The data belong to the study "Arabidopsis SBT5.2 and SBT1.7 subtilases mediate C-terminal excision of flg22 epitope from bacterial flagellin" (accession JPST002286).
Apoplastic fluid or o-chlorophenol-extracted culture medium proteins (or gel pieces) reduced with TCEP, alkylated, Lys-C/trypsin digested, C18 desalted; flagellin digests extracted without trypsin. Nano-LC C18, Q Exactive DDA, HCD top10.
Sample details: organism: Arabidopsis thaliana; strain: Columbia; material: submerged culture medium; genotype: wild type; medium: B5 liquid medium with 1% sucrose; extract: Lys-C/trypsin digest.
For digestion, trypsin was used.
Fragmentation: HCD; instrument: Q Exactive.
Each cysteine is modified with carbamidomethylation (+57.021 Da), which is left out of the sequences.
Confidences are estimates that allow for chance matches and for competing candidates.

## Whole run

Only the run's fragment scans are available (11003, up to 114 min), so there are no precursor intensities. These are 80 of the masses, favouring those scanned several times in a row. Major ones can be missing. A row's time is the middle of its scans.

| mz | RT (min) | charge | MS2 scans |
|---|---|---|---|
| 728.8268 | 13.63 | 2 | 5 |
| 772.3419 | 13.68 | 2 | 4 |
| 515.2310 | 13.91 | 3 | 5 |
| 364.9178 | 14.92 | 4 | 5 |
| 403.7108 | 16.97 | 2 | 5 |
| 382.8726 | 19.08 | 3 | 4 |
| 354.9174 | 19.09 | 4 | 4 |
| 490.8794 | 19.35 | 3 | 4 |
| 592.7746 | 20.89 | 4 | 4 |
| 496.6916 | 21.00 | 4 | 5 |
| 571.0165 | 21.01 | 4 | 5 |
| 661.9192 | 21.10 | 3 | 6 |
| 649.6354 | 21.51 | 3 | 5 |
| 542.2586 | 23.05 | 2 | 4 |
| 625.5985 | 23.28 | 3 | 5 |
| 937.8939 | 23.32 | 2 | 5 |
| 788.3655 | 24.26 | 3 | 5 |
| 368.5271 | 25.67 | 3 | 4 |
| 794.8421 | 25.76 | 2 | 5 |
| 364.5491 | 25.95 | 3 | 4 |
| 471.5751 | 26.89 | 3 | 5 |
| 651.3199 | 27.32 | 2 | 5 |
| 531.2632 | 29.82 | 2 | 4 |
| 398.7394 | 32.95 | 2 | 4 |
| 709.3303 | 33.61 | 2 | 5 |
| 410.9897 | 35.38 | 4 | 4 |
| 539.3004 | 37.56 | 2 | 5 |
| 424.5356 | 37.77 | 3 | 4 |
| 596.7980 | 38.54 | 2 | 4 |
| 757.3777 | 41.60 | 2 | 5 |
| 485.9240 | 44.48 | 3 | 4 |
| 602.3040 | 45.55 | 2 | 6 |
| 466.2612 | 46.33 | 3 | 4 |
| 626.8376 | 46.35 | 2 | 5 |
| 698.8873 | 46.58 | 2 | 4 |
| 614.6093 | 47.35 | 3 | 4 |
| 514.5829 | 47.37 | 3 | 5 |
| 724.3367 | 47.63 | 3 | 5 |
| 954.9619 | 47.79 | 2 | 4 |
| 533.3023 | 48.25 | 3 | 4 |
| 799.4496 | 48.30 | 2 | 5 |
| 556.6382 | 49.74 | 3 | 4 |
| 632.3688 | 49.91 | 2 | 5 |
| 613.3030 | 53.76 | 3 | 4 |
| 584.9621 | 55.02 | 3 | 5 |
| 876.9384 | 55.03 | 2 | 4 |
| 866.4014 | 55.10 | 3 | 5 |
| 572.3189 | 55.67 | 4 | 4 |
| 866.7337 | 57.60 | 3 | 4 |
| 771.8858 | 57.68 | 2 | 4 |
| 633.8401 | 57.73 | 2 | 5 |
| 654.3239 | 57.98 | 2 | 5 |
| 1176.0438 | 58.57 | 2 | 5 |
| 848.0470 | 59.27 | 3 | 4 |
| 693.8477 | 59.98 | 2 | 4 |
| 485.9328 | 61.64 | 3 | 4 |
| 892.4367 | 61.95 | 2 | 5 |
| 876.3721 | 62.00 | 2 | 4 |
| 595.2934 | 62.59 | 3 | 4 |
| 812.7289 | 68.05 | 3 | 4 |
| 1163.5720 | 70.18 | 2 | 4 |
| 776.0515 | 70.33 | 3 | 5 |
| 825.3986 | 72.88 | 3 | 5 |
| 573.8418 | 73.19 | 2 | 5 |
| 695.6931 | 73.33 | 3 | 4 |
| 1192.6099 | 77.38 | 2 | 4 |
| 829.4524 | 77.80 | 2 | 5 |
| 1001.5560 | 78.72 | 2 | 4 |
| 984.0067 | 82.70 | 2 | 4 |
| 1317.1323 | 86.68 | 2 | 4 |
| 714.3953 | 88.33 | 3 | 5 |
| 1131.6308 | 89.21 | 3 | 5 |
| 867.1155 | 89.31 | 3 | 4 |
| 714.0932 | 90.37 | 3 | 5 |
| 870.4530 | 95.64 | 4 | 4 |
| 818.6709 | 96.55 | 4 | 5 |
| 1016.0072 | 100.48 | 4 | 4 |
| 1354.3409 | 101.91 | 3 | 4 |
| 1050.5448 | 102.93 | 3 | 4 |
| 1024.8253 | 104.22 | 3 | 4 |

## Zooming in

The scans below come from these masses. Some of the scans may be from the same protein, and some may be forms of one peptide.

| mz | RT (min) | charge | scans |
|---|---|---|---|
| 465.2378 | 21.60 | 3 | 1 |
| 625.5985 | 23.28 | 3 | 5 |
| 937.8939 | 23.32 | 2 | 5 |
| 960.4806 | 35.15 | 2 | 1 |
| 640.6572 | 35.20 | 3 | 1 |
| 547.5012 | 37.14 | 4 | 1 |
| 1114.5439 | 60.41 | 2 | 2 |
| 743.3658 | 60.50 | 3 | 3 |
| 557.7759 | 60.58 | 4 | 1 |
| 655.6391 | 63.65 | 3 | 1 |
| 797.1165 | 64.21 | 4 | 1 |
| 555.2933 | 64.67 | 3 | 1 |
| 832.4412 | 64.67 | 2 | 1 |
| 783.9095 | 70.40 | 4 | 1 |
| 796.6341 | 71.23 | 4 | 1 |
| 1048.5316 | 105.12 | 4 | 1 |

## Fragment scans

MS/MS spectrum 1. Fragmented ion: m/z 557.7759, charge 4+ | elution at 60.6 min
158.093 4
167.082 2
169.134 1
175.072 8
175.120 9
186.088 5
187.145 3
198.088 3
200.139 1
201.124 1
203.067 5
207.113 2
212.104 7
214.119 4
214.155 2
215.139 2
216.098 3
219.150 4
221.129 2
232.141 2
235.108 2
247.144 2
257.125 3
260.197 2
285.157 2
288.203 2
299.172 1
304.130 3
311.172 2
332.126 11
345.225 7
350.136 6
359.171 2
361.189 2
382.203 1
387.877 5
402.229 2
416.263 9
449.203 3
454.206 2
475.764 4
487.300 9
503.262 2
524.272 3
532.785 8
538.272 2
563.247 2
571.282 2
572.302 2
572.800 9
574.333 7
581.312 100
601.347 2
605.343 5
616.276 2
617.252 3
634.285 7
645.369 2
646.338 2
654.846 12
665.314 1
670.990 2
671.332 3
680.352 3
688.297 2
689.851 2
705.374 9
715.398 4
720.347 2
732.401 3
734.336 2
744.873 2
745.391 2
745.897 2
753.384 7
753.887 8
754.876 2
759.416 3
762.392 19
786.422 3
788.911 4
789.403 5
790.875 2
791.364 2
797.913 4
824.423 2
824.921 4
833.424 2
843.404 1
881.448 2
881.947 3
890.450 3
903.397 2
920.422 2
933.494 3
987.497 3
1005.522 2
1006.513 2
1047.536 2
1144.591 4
Candidates:
1. DSFVNAANTFPNFANSVTRR (0.99)
Peak labels: y10^2 581.31, y13^2 762.39, y11^2 654.85, b3-H2O 332.13, y10-NH3^2 572.80, y1 175.12, y12^2 705.37, y13-H2O^2+i 753.89, y9^2 532.79, a2 175.07, int(PN) 212.10, b6 634.29, y13-H2O^2 753.38, b3 350.14, int(NA) 186.09, y14-NH3^2 789.40, b2 203.07, y10^3 387.88, y14^2 797.91, y14-H2O^2 788.91, int(FV-CO) 219.15, y1-NH3 158.09, y8^2 475.76, y10-NH3 1144.59, y15-NH3^2 824.92, int(VN) 214.12, y9-NH3^2 524.27, y8-NH3 933.49, y7-NH3 786.42, int(NAA) 257.13, b4 449.20, y16^2 890.45, y16-H2O^2+i 881.95, int(NT) 216.10, int(NT-H2O) 198.09, b9 920.42, int(FPN) 359.17, y15^2 833.42, y16-H2O^2 881.45, y7^2 402.23, y9-NH3 1047.54, y10-H2O^2 572.30, int(VNA) 285.16, int(FVN) 361.19, y11-NH3^2 646.34, int(FV) 247.14, b5 563.25, int(SF) 235.11, y15-H2O^2 824.42, b6-H2O 616.28, b7-NH3 688.30, y5-NH3 601.35, int(SF-CO) 207.11, int(VT) 201.12

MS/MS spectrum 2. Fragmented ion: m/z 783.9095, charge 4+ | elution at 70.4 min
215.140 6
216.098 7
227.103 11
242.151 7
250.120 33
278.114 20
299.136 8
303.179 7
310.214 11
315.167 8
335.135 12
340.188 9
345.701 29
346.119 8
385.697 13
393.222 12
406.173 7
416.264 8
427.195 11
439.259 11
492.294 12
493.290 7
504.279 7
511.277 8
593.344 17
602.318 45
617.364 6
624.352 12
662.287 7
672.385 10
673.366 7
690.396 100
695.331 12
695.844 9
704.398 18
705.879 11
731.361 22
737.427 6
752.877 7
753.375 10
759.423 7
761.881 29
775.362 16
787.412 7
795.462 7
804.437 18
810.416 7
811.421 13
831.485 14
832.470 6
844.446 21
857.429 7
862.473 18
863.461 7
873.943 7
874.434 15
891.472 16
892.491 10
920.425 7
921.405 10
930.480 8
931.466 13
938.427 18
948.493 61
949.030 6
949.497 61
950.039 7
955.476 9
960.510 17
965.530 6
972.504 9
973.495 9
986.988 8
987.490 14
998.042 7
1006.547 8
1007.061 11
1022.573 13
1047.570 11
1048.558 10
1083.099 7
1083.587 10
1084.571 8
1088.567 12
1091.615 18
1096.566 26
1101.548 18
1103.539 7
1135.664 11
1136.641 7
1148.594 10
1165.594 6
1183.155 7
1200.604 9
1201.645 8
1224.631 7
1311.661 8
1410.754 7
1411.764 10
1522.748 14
Candidates:
1. NYGACGQSLGLDLLRQPELVGSNPTVAFR (0.90)
Peak labels: y6 690.40, y9 948.49, y9+i 949.50, a2 250.12, y6^2 345.70, b2 278.11, y7 804.44, y20^2 1091.62, y5 593.34, y8 891.47, y8-NH3 874.43, b18^2+i 987.49, y9-NH3 931.47, y4 492.29, y3 393.22, b3 335.14, int(PELV) 439.26, y10 1047.57, y16^2 892.49, y6-H2O 672.39, int(PEL) 340.19, y9-H2O 930.48, b18^2 986.99, y18^2 1006.55, int(SNP) 299.14, int(CGQ) 346.12, b4 406.17, y18-NH3^2 998.04, b16^2 873.94, y6-NH3 673.37, y20-NH3^2 1083.10, y22-NH3^2 1183.16, y7-NH3 787.41, y17^2 949.03

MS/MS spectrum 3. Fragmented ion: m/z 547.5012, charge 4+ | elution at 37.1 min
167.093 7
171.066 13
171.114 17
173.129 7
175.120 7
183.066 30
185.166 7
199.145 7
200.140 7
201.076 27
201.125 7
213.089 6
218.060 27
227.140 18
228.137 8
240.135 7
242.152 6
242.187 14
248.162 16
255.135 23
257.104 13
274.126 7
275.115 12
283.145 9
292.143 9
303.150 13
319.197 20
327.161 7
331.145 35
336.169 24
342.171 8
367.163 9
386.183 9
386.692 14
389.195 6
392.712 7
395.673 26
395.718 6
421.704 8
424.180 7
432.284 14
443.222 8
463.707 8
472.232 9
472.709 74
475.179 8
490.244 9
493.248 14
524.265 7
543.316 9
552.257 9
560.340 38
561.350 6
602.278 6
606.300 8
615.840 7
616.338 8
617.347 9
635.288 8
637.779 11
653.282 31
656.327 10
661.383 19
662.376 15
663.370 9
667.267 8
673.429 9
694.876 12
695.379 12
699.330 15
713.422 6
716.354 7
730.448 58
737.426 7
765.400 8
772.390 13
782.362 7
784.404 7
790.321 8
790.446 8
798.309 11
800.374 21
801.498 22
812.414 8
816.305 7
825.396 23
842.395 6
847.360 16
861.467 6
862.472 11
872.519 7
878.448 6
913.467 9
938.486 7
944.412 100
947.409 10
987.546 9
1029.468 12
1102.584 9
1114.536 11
Candidates:
1. TPGPHYFICGIPGHCTGGMK (0.90)
Peak labels: y9 944.41, y9^2 472.71, int(ICG) 331.15, y6 653.28, y7^2 395.67, b7 800.37, a2 171.11, y8 847.36, b13^2 699.33, y5 493.25, y12^2 637.78, y11 1114.54, b5-H2O 472.23, b8 913.47, int(GPH) 292.14, int(PGPHY) 552.26, b5 490.24, b6-H2O 635.29, y7 790.32, a3 228.14, y9-H2O^2 463.71, b6^2 327.16, y8^2 424.18, b7-H2O 782.36, int(PGPH) 389.20

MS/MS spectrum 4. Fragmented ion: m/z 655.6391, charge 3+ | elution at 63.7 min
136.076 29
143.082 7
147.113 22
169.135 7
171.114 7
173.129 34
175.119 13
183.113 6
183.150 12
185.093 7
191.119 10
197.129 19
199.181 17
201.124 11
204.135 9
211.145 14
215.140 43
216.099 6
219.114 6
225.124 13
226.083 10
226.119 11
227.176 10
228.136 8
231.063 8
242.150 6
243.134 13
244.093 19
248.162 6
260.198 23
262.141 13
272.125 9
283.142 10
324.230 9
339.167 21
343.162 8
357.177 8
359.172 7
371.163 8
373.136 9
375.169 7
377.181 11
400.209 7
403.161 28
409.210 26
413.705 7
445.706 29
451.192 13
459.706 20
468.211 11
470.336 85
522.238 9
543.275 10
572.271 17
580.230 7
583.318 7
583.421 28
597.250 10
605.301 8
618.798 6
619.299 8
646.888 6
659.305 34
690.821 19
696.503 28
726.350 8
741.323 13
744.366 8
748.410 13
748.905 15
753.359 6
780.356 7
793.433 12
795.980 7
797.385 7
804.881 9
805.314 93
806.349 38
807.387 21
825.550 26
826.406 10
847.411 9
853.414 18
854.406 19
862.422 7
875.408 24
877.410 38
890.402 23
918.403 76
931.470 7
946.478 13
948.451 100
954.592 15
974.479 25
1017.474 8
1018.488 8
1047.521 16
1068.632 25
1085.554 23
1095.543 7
Candidates:
1. M(ox)EREENLVAAFSYFDK (0.99)
Peak labels: y8 948.45, b6 805.31, b7 918.40, y7 877.41, y5 659.31, Imm-Y 136.08, b6^2 403.16, y3 409.21, a7 890.40, y1 147.11, b7^2 459.71, b7-CH4SO 854.41, y4 572.27, y9 1047.52, y2 262.14, b6-CH4SO 741.32, b7-NH3^2 451.19, int(AAFS) 377.18, int(EEN) 373.14, b8 1017.47, b10-CH4SO 1095.54, int(VAA) 242.15
Probable co-eluting peptide: ELNEELLPILK (2+), giving b2 243.13, y2 260.20, b3 357.18, y4 470.34, y5 583.42, y6 696.50, y7 825.55, y8 954.59, y9 1068.63

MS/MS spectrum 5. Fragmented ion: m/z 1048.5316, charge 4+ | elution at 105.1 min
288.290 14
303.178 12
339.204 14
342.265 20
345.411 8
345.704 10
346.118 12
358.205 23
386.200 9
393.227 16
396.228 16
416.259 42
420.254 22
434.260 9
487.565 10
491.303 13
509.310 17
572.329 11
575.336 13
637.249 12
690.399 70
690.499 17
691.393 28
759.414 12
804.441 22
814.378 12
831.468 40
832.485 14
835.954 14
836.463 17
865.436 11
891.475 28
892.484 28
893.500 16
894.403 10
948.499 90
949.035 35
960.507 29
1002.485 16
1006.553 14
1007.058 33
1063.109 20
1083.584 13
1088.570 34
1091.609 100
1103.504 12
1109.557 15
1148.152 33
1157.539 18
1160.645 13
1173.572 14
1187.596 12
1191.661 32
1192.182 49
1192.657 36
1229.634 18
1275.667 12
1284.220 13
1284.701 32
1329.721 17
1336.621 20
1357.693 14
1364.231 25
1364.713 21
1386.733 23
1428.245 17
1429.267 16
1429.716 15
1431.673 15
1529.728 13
Against scan 2, this peptide measures about 1058.49 Da heavier. Recurring here: scan 2's y6^2, y7, y8, y9, y16^2, y17^2, y18^2 and y20^2. Moved by the same mass: scan 2's b2 to 1336.62 (b11 here).
Candidates:
1. GPIQLSWNYNYGACGQSLGLDLLRQPELVGSNPTVAFR (0.99)
Peak labels: y20^2 1091.61, y9 948.50, y6 690.40, y17^2 949.04, y21^2 1148.15, y22^2 1191.66, y16^2 892.48, y8 891.48, y25^2 1364.23, y13 1386.73, y7 804.44, y19^2 1063.11, b11 1336.62, y15^2+i 836.46, b5 509.31, y27^2 1428.25, y3 393.23, b4 396.23, int(PIQ) 339.20, y15^2 835.95, b10 1173.57, y18^2 1006.55, y11 1160.65, y5-H2O 575.34, y24^2 1284.22, b5-H2O 491.30, y24-NH3^2 1275.67, int(CGQ) 346.12, y6^2 345.70

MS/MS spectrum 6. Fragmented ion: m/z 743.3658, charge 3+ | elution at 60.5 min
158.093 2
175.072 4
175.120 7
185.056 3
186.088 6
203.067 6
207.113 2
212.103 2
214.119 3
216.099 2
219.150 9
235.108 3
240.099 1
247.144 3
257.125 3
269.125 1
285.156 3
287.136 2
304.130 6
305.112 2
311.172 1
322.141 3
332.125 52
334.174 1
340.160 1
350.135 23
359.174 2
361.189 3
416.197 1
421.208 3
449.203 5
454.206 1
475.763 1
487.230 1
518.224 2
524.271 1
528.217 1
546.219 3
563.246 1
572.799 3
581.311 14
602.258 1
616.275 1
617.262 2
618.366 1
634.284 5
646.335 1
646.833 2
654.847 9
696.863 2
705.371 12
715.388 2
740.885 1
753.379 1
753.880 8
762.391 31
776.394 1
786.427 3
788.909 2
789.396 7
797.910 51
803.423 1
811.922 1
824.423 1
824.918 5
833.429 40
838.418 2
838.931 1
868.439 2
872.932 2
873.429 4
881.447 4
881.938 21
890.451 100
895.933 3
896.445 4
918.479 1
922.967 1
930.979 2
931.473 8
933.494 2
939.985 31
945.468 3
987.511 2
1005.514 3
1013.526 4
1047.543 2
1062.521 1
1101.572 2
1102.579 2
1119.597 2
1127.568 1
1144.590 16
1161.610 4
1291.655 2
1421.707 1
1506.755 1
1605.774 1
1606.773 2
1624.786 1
The same neutral mass as scan 1, at another charge and at about the same time. Shared peaks include that scan's y8^2, y10^2, y11^2, y12^2, y13^2, y14^2, y15^2 and y16^2.
Candidates:
1. DSFVNAANTFPNFANSVTRR (0.99)
Peak labels: y16^2 890.45, b3-H2O 332.13, y14^2 797.91, y15^2 833.43, y13^2 762.39, y17^2 939.99, b3 350.14, y16-NH3^2 881.94, y10-NH3 1144.59, y10^2 581.31, y12^2 705.37, int(FV-CO) 219.15, y11^2 654.85, y17-NH3^2 931.47, y13-NH3^2 753.88, y1 175.12, y14-NH3^2 789.40, int(NA) 186.09, b2 203.07, b4 449.20, y15-NH3^2 824.92, b6 634.28, y10 1161.61, a2 175.07, y16-H2O^2 881.45, y18^2 1013.53, b2-H2O 185.06, int(FVN) 361.19, b5-NH3 546.22, int(VN) 214.12, y10-NH3^2 572.80, int(VNA) 285.16, a3 322.14, int(SF) 235.11, y7-NH3 786.43, a4 421.21, int(NAA) 257.13, int(FV) 247.14, int(ANT) 287.14, y1-NH3 158.09, b6-NH3 617.26, y6-NH3 715.39, y9-NH3 1047.54, int(PN) 212.10, y14-H2O^2 788.91, y11-NH3 1291.66, int(SF-CO) 207.11, int(FPN) 359.17, y12-NH3^2 696.86, y8-NH3 933.49, int(NT) 216.10, y17-H2O^2 930.98, y11-NH3^2+i 646.83, int(ANT-H2O) 269.13, y13-H2O^2 753.38, b5 563.25, y15-H2O^2 824.42, y13-NH3 1506.76, y11-NH3^2 646.34, b6-H2O 616.28, y8^2 475.76, y5 618.37, int(SFV) 334.17, y9-NH3^2 524.27

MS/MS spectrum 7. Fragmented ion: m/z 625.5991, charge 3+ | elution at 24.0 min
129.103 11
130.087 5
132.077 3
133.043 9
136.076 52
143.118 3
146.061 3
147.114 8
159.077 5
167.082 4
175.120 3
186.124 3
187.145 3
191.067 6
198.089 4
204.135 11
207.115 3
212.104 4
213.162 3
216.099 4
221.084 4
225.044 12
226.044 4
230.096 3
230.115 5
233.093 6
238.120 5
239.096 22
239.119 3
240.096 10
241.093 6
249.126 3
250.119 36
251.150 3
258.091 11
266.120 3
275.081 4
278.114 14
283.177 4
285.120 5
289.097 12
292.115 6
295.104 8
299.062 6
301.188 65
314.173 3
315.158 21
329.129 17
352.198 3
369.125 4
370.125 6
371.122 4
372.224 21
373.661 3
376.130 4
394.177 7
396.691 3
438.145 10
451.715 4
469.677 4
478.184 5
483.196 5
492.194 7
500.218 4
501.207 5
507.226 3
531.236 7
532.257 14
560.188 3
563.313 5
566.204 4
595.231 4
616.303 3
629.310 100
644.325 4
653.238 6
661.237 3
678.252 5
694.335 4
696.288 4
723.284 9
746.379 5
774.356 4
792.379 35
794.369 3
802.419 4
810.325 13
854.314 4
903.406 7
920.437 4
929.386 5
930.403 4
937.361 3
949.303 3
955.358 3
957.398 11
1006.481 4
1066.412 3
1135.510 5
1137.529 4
Candidates:
1. NYCQSSNTQYPCAPGK (0.99)
Peak labels: y6 629.31, y3 301.19, Imm-Y 136.08, a2 250.12, y7 792.38, y6^2 315.16, y4 372.22, int(PCA) 329.13, b2 278.11, y5 532.26, int(CQ) 289.10, int(PC) 258.09, y1-H2O 129.10, y2 204.14, b3 438.15, Imm-C(cam) 133.04, y1 147.11, y8-NH3 903.41, int(YPCA) 492.19, b5 653.24, int(TQ) 230.12, y10 1135.51, y1-NH3 130.09, b4 566.20, y3-H2O 283.18, b7 854.31, int(QS) 216.10, int(CQS) 376.13, int(TQ-H2O) 212.10, y8 920.44, int(QS-H2O) 198.09, y2-H2O 186.12, b8-H2O 937.36, b8 955.36, int(PC-CO) 230.10, y7^2 396.69

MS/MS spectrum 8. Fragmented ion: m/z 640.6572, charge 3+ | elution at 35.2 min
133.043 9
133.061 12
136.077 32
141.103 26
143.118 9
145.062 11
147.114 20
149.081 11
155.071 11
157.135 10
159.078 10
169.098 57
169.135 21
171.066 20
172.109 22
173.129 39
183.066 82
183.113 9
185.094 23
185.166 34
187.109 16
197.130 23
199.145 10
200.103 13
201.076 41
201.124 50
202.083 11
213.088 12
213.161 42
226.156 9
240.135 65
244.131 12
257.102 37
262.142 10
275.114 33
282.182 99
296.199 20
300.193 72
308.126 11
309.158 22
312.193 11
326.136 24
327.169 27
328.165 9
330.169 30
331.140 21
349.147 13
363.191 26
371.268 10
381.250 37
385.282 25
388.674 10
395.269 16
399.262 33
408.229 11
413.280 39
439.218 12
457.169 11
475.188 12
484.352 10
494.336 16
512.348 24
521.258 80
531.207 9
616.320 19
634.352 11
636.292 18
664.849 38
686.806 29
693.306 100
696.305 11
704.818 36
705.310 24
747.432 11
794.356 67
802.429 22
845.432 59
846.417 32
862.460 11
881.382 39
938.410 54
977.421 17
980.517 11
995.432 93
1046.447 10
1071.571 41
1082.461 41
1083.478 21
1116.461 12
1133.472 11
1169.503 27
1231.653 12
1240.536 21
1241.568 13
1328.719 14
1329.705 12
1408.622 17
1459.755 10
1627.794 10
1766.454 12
Candidates:
1. LSVIVPAASSGGSTGDGTTDK (0.99)
Peak labels: y7 693.31, b3-H2O 282.18, y11 995.43, y5 521.26, b3 300.19, y8 794.36, int(PAA) 240.14, int(PA) 169.10, y10 938.41, b2 201.12, int(VI) 213.16, y12 1082.46, b4 413.28, a2 173.13, y9 881.38, int(IVPA) 381.25, y16^2 704.82, int(VI-CO) 185.17, int(SVIV) 399.26, y13 1169.50, int(PAAS) 327.17, y3 363.19, int(PA-CO) 141.10, a4 385.28, b5 512.35, int(VP) 197.13, y14 1240.54, int(VP-CO) 169.14, y1 147.11, y6 636.29, y11-H2O 977.42, y16 1408.62, b4-H2O 395.27, b5-H2O 494.34, int(SV) 187.11, y2-H2O 244.13, int(SGG) 202.08, int(SG) 145.06, y16-NH3^2 696.31, a5 484.35, int(AS) 159.08, y2 262.14, y8-H2O^2 388.67, b2-H2O 183.11

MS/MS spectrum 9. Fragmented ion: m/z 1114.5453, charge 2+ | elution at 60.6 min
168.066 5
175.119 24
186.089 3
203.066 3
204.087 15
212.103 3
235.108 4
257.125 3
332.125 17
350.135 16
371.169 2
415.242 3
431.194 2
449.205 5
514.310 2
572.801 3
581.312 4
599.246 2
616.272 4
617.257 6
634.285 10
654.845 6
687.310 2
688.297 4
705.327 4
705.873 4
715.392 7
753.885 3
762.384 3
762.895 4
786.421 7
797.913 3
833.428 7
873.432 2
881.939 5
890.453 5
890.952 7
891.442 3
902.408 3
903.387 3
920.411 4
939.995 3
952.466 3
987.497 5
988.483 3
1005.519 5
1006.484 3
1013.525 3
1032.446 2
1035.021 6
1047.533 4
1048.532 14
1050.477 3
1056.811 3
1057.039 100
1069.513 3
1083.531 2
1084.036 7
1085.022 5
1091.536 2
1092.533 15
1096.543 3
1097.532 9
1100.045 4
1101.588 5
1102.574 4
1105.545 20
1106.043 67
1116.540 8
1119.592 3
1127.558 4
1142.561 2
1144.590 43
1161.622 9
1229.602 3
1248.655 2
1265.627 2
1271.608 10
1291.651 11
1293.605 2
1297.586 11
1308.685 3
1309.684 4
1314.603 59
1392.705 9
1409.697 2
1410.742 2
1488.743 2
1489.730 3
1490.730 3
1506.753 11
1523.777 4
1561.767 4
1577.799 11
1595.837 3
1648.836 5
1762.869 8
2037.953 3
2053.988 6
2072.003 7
Same neutral mass as scan 6, at another charge and at about the same time. Recurring here: scan 6's y10^2, y11^2, y13^2, y14^2, y15^2, y16^2, y17^2 and y18^2.
Candidates:
1. DSFVNAANTFPNFANSVTRR (0.99)
Peak labels: y19^2 1057.04, precursor-NH3^2 1106.04, y10-NH3 1144.59, y1 175.12, precursor-H2O^2 1105.55, b3-H2O 332.13, b3 350.14, y19-NH3^2 1048.53, y13-NH3 1506.75, y11-NH3 1291.65, y14-NH3 1577.80, b6 634.29, y10 1161.62, y12-NH3 1392.71, y16-NH3 1762.87, y6-NH3 715.39, y7-NH3 786.42, y16^2+i 890.95, y15^2 833.43, b19 2053.99, y11^2 654.85, b6-NH3 617.26, y16^2 890.45, b4 449.21, y15-NH3 1648.84, y16-NH3^2 881.94, b7 705.33, y10^2 581.31, b7-NH3 688.30, y9-NH3 1047.53, y11+i 1309.68, int(SF) 235.11, b9 920.41, y13 1523.78, b6-H2O 616.27, y14^2 797.91, y3-NH3 415.24, y17^2 940.00, y13^2 762.38, b9-NH3 903.39, y13-NH3^2 753.89, int(PN) 212.10, b2 203.07, y18^2 1013.53, y11 1308.69, b9-H2O 902.41, int(NAA) 257.13, int(NA) 186.09, y10-NH3^2 572.80, y4-NH3 514.31, b4-H2O 431.19, b7-H2O 687.31, int(NAAN) 371.17

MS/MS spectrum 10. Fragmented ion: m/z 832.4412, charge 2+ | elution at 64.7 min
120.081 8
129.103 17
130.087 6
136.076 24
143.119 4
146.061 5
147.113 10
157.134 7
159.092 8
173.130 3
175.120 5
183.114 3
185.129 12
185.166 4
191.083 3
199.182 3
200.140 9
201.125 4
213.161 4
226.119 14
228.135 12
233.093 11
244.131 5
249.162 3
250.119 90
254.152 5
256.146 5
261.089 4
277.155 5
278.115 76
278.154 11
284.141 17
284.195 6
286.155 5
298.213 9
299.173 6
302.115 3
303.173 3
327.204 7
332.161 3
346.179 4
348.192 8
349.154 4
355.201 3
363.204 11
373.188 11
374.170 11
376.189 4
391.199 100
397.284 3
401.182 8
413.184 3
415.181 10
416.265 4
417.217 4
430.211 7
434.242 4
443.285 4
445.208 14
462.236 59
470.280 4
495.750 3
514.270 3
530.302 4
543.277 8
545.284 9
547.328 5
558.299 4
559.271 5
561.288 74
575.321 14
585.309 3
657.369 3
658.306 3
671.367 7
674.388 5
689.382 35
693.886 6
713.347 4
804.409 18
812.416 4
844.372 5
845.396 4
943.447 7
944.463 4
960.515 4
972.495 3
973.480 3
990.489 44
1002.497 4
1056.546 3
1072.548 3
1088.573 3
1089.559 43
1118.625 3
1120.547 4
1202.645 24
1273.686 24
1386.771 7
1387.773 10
Candidates:
1. NYLAIVWDKPWMK (0.90)
Peak labels: b3 391.20, a2 250.12, b2 278.12, y4 561.29, b4 462.24, y7 990.49, y8 1089.56, y5 689.38, Imm-Y 136.08, y9 1202.65, y10 1273.69, y6 804.41, int(PW) 284.14, y1-H2O 129.10, b4-NH3 445.21, b5 575.32, int(LA) 185.13, b3-NH3 374.17, a3 363.20, y2 278.15, b3-H2O 373.19, y1 147.11, y11+i 1387.77, int(PWM) 415.18, y8^2 545.28, int(LAI) 298.21, y4-H2O 543.28, int(VWD) 401.18, int(YLA) 348.19, Imm-W 159.09, int(WDK) 430.21, int(LA-CO) 157.13, y11 1386.77, y1-NH3 130.09, y11^2 693.89, int(PW-CO) 256.15, int(DK) 244.13, a5 547.33, b6 674.39, int(YL) 277.16, int(VW) 286.16, a4 434.24, int(AIVW) 470.28, b5-NH3 558.30, b2-NH3 261.09, int(IV-CO) 185.17, int(IV) 213.16, int(LAIV) 397.28, int(WD) 302.12, int(IVWD) 514.27, int(YL-CO) 249.16, b6-NH3 657.37, y7^2 495.75

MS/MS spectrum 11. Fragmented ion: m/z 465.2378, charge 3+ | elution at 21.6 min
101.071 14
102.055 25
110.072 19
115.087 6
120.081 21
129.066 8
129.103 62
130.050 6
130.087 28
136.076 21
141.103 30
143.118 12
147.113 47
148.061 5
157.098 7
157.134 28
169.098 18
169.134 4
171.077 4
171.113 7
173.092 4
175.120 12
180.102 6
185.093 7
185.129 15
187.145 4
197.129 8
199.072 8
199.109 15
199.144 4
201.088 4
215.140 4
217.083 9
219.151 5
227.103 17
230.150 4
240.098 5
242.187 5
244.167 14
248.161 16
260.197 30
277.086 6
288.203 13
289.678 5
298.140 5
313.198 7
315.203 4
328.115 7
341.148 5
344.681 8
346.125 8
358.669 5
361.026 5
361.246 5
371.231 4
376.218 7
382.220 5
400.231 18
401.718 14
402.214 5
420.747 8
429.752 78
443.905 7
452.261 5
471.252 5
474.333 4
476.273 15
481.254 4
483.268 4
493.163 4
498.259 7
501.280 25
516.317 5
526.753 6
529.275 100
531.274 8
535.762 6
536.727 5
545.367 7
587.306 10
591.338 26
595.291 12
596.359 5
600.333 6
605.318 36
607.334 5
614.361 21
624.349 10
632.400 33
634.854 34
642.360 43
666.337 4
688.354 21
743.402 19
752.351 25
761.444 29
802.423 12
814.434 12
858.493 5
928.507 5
Candidates:
1. RVGSELM(ox)ESEIK (0.99)
Peak labels: b5 529.28, y1-H2O 129.10, y1 147.11, b6 642.36, y5 605.32, y2 260.20, y1-NH3 130.09, Imm-E 102.06, y6 752.35, a5 501.28, y6-CH4SO 688.35, a6 614.36, b4 400.23, y4 476.27, b6-H2O 624.35, y5-H2O 587.31, int(ESE) 346.13, precursor-CH4SO^3 443.91, b3 313.20, int(ESE-H2O) 328.12, b4-H2O 382.22, y2-H2O 242.19, int(M(ox)ESE) 493.16, y3-H2O 371.23

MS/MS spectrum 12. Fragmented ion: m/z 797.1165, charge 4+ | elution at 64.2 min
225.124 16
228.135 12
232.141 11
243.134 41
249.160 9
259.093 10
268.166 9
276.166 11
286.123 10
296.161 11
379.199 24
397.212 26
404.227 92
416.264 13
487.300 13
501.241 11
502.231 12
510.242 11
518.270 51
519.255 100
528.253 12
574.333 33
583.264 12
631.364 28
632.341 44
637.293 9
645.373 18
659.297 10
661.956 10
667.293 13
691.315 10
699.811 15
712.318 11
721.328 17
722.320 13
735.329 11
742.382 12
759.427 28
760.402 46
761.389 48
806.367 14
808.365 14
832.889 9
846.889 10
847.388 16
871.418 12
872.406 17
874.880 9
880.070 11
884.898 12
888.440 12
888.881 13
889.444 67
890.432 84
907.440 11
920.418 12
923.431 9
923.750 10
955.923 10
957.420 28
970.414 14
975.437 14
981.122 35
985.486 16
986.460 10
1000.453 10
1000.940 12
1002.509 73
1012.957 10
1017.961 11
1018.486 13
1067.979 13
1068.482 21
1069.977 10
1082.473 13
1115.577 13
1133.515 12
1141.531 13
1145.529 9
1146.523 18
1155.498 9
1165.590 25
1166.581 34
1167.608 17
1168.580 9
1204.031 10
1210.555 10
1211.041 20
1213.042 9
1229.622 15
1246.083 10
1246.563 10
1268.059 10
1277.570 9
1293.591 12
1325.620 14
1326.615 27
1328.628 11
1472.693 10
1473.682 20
Candidates:
1. EIATMFAHFTHETGHFCYIEEINGATR at M+3 (0.55)
2. EIATMFAHFTHETGHFCYIEEIN(deam)GATR at M+2 (0.45)
Peak labels (best match): y4 404.23, y9 1002.51, y8 889.44, y5 518.27, y7 760.40, b2 243.13, y6 631.36, y11+i 1326.62, b4-H2O 397.21, y10 1165.59, y18^2+i 1068.48, y8-NH3 872.41, b15-H2O^2+i 847.39, y9-NH3 985.49, b2-H2O 225.12, y11 1325.62, b20^3 808.37, y19^2 1141.53, y26^3 1018.49, y18^2 1067.98, b16-H2O^2 920.42, y7-H2O 742.38, b5-H2O 528.25, y8-H2O 871.42, b3-H2O 296.16, y2 276.17, y5-NH3 501.24, y18^3 712.32, y12 1472.69, b15-H2O^2 846.89, y23^3 923.43

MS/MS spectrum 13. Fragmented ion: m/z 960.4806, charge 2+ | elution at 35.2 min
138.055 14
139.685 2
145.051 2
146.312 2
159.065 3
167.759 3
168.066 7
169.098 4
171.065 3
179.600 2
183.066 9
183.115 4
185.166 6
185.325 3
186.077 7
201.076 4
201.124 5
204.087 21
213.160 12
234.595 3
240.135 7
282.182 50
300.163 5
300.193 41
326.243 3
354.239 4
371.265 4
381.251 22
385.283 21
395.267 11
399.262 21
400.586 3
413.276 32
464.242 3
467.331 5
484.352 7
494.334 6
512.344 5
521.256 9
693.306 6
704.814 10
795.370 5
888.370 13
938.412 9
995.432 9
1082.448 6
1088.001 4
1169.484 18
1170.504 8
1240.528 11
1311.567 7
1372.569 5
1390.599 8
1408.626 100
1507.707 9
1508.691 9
The same neutral mass as scan 8, in a different charge state and at about the same time. Recurring here: scan 8's y7, y10, y11, y12, y13, y14, y16 and y16^2.
Candidates:
1. LSVIVPAASSGGSTGDGTTDK (0.99)
Peak labels: y16 1408.63, b3-H2O 282.18, b3 300.19, b4 413.28, int(IVPA) 381.25, int(SVIV) 399.26, a4 385.28, y13 1169.48, int(VI) 213.16, y14 1240.53, b4-H2O 395.27, y16^2 704.81, y5 521.26, y11 995.43, y17 1507.71, y10 938.41, y16-H2O 1390.60, y15 1311.57, int(PAA) 240.14, a5 484.35, y7 693.31, b5-H2O 494.33, int(VI-CO) 185.17, y12 1082.45, b5 512.34, b2 201.12, int(PA) 169.10, b2-H2O 183.12, y4 464.24

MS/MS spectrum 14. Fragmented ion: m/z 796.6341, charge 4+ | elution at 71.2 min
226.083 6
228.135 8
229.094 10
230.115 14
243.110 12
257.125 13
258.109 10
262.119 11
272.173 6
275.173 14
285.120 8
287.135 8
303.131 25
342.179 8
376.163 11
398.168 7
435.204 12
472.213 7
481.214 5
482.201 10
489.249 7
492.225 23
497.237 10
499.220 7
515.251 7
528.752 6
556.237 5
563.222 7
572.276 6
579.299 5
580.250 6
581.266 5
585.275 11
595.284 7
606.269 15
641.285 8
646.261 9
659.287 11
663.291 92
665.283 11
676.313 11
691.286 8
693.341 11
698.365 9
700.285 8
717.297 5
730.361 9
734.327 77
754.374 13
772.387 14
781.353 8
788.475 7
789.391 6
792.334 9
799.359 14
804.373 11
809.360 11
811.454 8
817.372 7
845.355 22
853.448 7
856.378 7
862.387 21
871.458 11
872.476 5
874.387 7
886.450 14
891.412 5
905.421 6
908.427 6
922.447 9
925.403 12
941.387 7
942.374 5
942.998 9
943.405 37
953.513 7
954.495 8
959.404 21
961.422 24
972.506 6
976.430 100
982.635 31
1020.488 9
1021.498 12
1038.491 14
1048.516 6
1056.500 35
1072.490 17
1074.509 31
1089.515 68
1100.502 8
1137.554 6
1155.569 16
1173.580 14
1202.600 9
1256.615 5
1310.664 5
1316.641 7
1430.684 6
Candidates:
1. GSGTP(ox)TGGSVGSIVTQGFFNNIINQAGNGCAGK (0.75)
Peak labels: y10 976.43, y7 663.29, y8 734.33, y11 1089.52, b13-H2O 1056.50, b13 1074.51, b4 303.13, b12 961.42, y5 492.23, y9-NH3 845.36, y9 862.39, y10-NH3 959.40, y11-NH3 1072.49, y22^2 1155.57, y6 606.27, b14 1173.58, y3 275.17, b10-H2O 799.36, int(TQ) 230.12, int(QAG) 257.13, int(NQ) 243.11, y4 435.20, int(FNN) 376.16, int(FN) 262.12, int(NN) 229.09, y12 1202.60, y7-NH3 646.26, int(NNI) 342.18, int(NI) 228.14, b4-H2O 285.12, int(TQG) 287.14, int(FNNI) 489.25, b11-H2O 856.38, b11 874.39, b6-H2O 499.22, int(P(ox)TGGSV) 515.25, b10 817.37, b5-H2O 398.17, y13 1316.64, y14 1430.68, b7-H2O 556.24, y8-NH3 717.30, b15-H2O 1256.62

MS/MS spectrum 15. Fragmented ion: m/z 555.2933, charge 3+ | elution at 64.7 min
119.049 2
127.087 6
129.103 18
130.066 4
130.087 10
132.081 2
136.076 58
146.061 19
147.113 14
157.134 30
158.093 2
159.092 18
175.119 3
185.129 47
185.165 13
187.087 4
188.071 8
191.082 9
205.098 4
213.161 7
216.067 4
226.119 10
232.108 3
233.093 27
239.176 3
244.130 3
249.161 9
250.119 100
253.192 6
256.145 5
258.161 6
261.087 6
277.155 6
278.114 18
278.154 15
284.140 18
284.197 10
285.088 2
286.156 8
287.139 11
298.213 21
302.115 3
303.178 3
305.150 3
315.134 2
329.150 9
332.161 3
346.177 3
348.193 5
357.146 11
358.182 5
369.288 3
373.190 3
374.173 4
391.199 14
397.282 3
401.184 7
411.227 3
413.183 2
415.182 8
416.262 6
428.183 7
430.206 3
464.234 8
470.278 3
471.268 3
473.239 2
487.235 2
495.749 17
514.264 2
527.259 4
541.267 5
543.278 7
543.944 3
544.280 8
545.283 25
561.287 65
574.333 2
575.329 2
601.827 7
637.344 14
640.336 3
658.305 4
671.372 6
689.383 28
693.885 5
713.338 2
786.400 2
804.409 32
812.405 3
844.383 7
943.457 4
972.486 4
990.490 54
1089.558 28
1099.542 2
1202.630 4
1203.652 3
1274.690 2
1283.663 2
The same neutral mass as scan 10, in a different charge state and at about the same time. The peaks in common include scan 10's y4, y5, y6, y7, y7^2, y8, y8^2 and y11^2.
Candidates:
1. NYLAIVWDKPWMK (0.99)
Peak labels: a2 250.12, y4 561.29, Imm-Y 136.08, y7 990.49, int(LA) 185.13, y6 804.41, int(LA-CO) 157.13, y5 689.38, y8 1089.56, y8^2 545.28, int(LAI) 298.21, int(PW) 284.14, Imm-W 159.09, b2 278.11, y1-H2O 129.10, y7^2 495.75, y2 278.15, y1 147.11, b3 391.20, y10^2 637.34, int(IV-CO) 185.17, y1-NH3 130.09, int(AIV) 284.20, int(YL-CO) 249.16, int(PWM) 415.18, int(VW) 286.16, y3 464.23, y9^2 601.83, int(IV) 213.16, y4-H2O 543.28, int(VWD) 401.18, int(YL) 277.16, int(VW-CO) 258.16, b2-NH3 261.09, int(PW-CO) 256.15, y11^2 693.89, int(YLA) 348.19, y7-H2O 972.49, int(WDKP) 527.26, b3-NH3 374.17, int(DK) 244.13, int(AIVW) 470.28, int(LAIV) 397.28, b3-H2O 373.19, int(WD) 302.12, y6-H2O 786.40, y7-NH3^2 487.24, int(IVWD) 514.26

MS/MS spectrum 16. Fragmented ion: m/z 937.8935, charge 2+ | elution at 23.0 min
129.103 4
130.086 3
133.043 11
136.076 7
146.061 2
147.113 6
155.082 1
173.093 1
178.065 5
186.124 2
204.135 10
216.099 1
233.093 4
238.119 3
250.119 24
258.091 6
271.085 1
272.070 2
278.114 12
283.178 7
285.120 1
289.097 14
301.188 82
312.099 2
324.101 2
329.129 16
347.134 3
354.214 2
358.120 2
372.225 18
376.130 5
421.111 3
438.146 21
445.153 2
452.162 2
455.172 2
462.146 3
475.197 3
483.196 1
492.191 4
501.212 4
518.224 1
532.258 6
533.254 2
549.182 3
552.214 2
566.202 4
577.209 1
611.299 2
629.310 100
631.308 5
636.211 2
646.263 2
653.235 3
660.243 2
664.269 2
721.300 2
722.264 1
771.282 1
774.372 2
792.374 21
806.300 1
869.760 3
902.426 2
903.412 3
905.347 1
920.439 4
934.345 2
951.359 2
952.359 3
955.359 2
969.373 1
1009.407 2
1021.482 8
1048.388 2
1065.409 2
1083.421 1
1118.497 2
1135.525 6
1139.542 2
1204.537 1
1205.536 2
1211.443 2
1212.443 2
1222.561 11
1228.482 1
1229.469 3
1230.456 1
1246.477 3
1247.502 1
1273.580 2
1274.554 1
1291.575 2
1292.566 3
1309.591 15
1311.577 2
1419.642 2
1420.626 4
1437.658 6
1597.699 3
The same neutral mass as scan 7, at another charge. Shared peaks include scan 7's y2, y3, y4, y5, y6, y7, y8 and y10.
Candidates:
1. NYCQSSNTQYPCAPGK (0.99)
Peak labels: y6 629.31, y3 301.19, a2 250.12, y7 792.37, b3 438.15, y4 372.23, int(PCA) 329.13, y12 1309.59, int(CQ) 289.10, b2 278.11, Imm-C(cam) 133.04, y11 1222.56, y2 204.14, y9 1021.48, Imm-Y 136.08, y3-H2O 283.18, y10 1135.53, y5 532.26, int(PC) 258.09, y1 147.11, y13 1437.66, int(CQS) 376.13, y8 920.44, y13-NH3 1420.63, b4 566.20, int(YPCA) 492.19, y1-H2O 129.10, b10-NH3 1229.47, y12-NH3 1292.57, b5 653.24, b4-NH3 549.18, y1-NH3 130.09, b10 1246.48, y8-NH3 903.41, b9-H2O 1065.41, b8 955.36, int(YC) 324.10, y2-H2O 186.12, y11-NH3 1205.54, y4-H2O 354.21, b5-NH3 636.21, y10-NH3 1118.50, int(YCQ) 452.16, y13-H2O 1419.64, y12-H2O 1291.58, int(CQS-H2O) 358.12, int(PG) 155.08, int(QS) 216.10, b10-H2O 1228.48, y11-H2O 1204.54, b6-H2O 722.26, b9 1083.42

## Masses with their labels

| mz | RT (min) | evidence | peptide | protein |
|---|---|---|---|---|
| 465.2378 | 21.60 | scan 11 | RVGSELM(ox)ESEIK | CPK11 (or a close relative) |
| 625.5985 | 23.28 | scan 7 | NYCQSSNTQYPCAPGK | At2g43590 |
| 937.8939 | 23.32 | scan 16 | NYCQSSNTQYPCAPGK | At2g43590 |
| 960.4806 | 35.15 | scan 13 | LSVIVPAASSGGSTGDGTTDK | hypothetical protein (A0A178W4J6) |
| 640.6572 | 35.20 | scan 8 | LSVIVPAASSGGSTGDGTTDK | hypothetical protein (A0A178W4J6) |
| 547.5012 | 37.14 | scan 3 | TPGPHYFICGIPGHCTGGMK | hypothetical protein (A0A178W4J6) |
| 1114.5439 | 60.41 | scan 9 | DSFVNAANTFPNFANSVTRR | At2g43590 |
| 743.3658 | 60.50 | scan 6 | DSFVNAANTFPNFANSVTRR | At2g43590 |
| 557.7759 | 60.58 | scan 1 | DSFVNAANTFPNFANSVTRR | At2g43590 |
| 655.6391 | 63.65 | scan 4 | M(ox)EREENLVAAFSYFDK | CPK11 |
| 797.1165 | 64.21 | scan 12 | EIATMFAHFTHETGHFCYIEEINGATR at M+3 (uncertain) | At2g43590 |
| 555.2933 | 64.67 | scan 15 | NYLAIVWDKPWMK | CYS5 |
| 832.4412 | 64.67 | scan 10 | NYLAIVWDKPWMK | CYS5 |
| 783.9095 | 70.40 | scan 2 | NYGACGQSLGLDLLRQPELVGSNPTVAFR | At2g43590 |
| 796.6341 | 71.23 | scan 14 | GSGTP(ox)TGGSVGSIVTQGFFNNIINQAGNGCAGK (uncertain) | At2g43590, if the peptide is right |
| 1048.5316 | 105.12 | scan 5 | GPIQLSWNYNYGACGQSLGLDLLRQPELVGSNPTVAFR | At2g43590 |

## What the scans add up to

- Scans 1, 2, 5, 6, 7, 9, 12 and 16: 5 peptides of Endochitinase At2g43590 (At2g43590, O24658, Arabidopsis thaliana). These scans cover residues 97-159 and 165-202 of its 264 residues. Scan 14 may belong here too.
- Scans 3, 8 and 13: 2 peptides of hypothetical protein (At1g72230, A0A178W4J6, Arabidopsis thaliana). These scans cover residues 93-133 of its 181 residues.
- Scans 4 and 11: 2 peptides of Calcium-dependent protein kinase 11 (CPK11, Q39016, Arabidopsis thaliana). These scans cover residues 358-369 and 398-413 of its 495 residues. 1 of the peptides could also come from a close relative.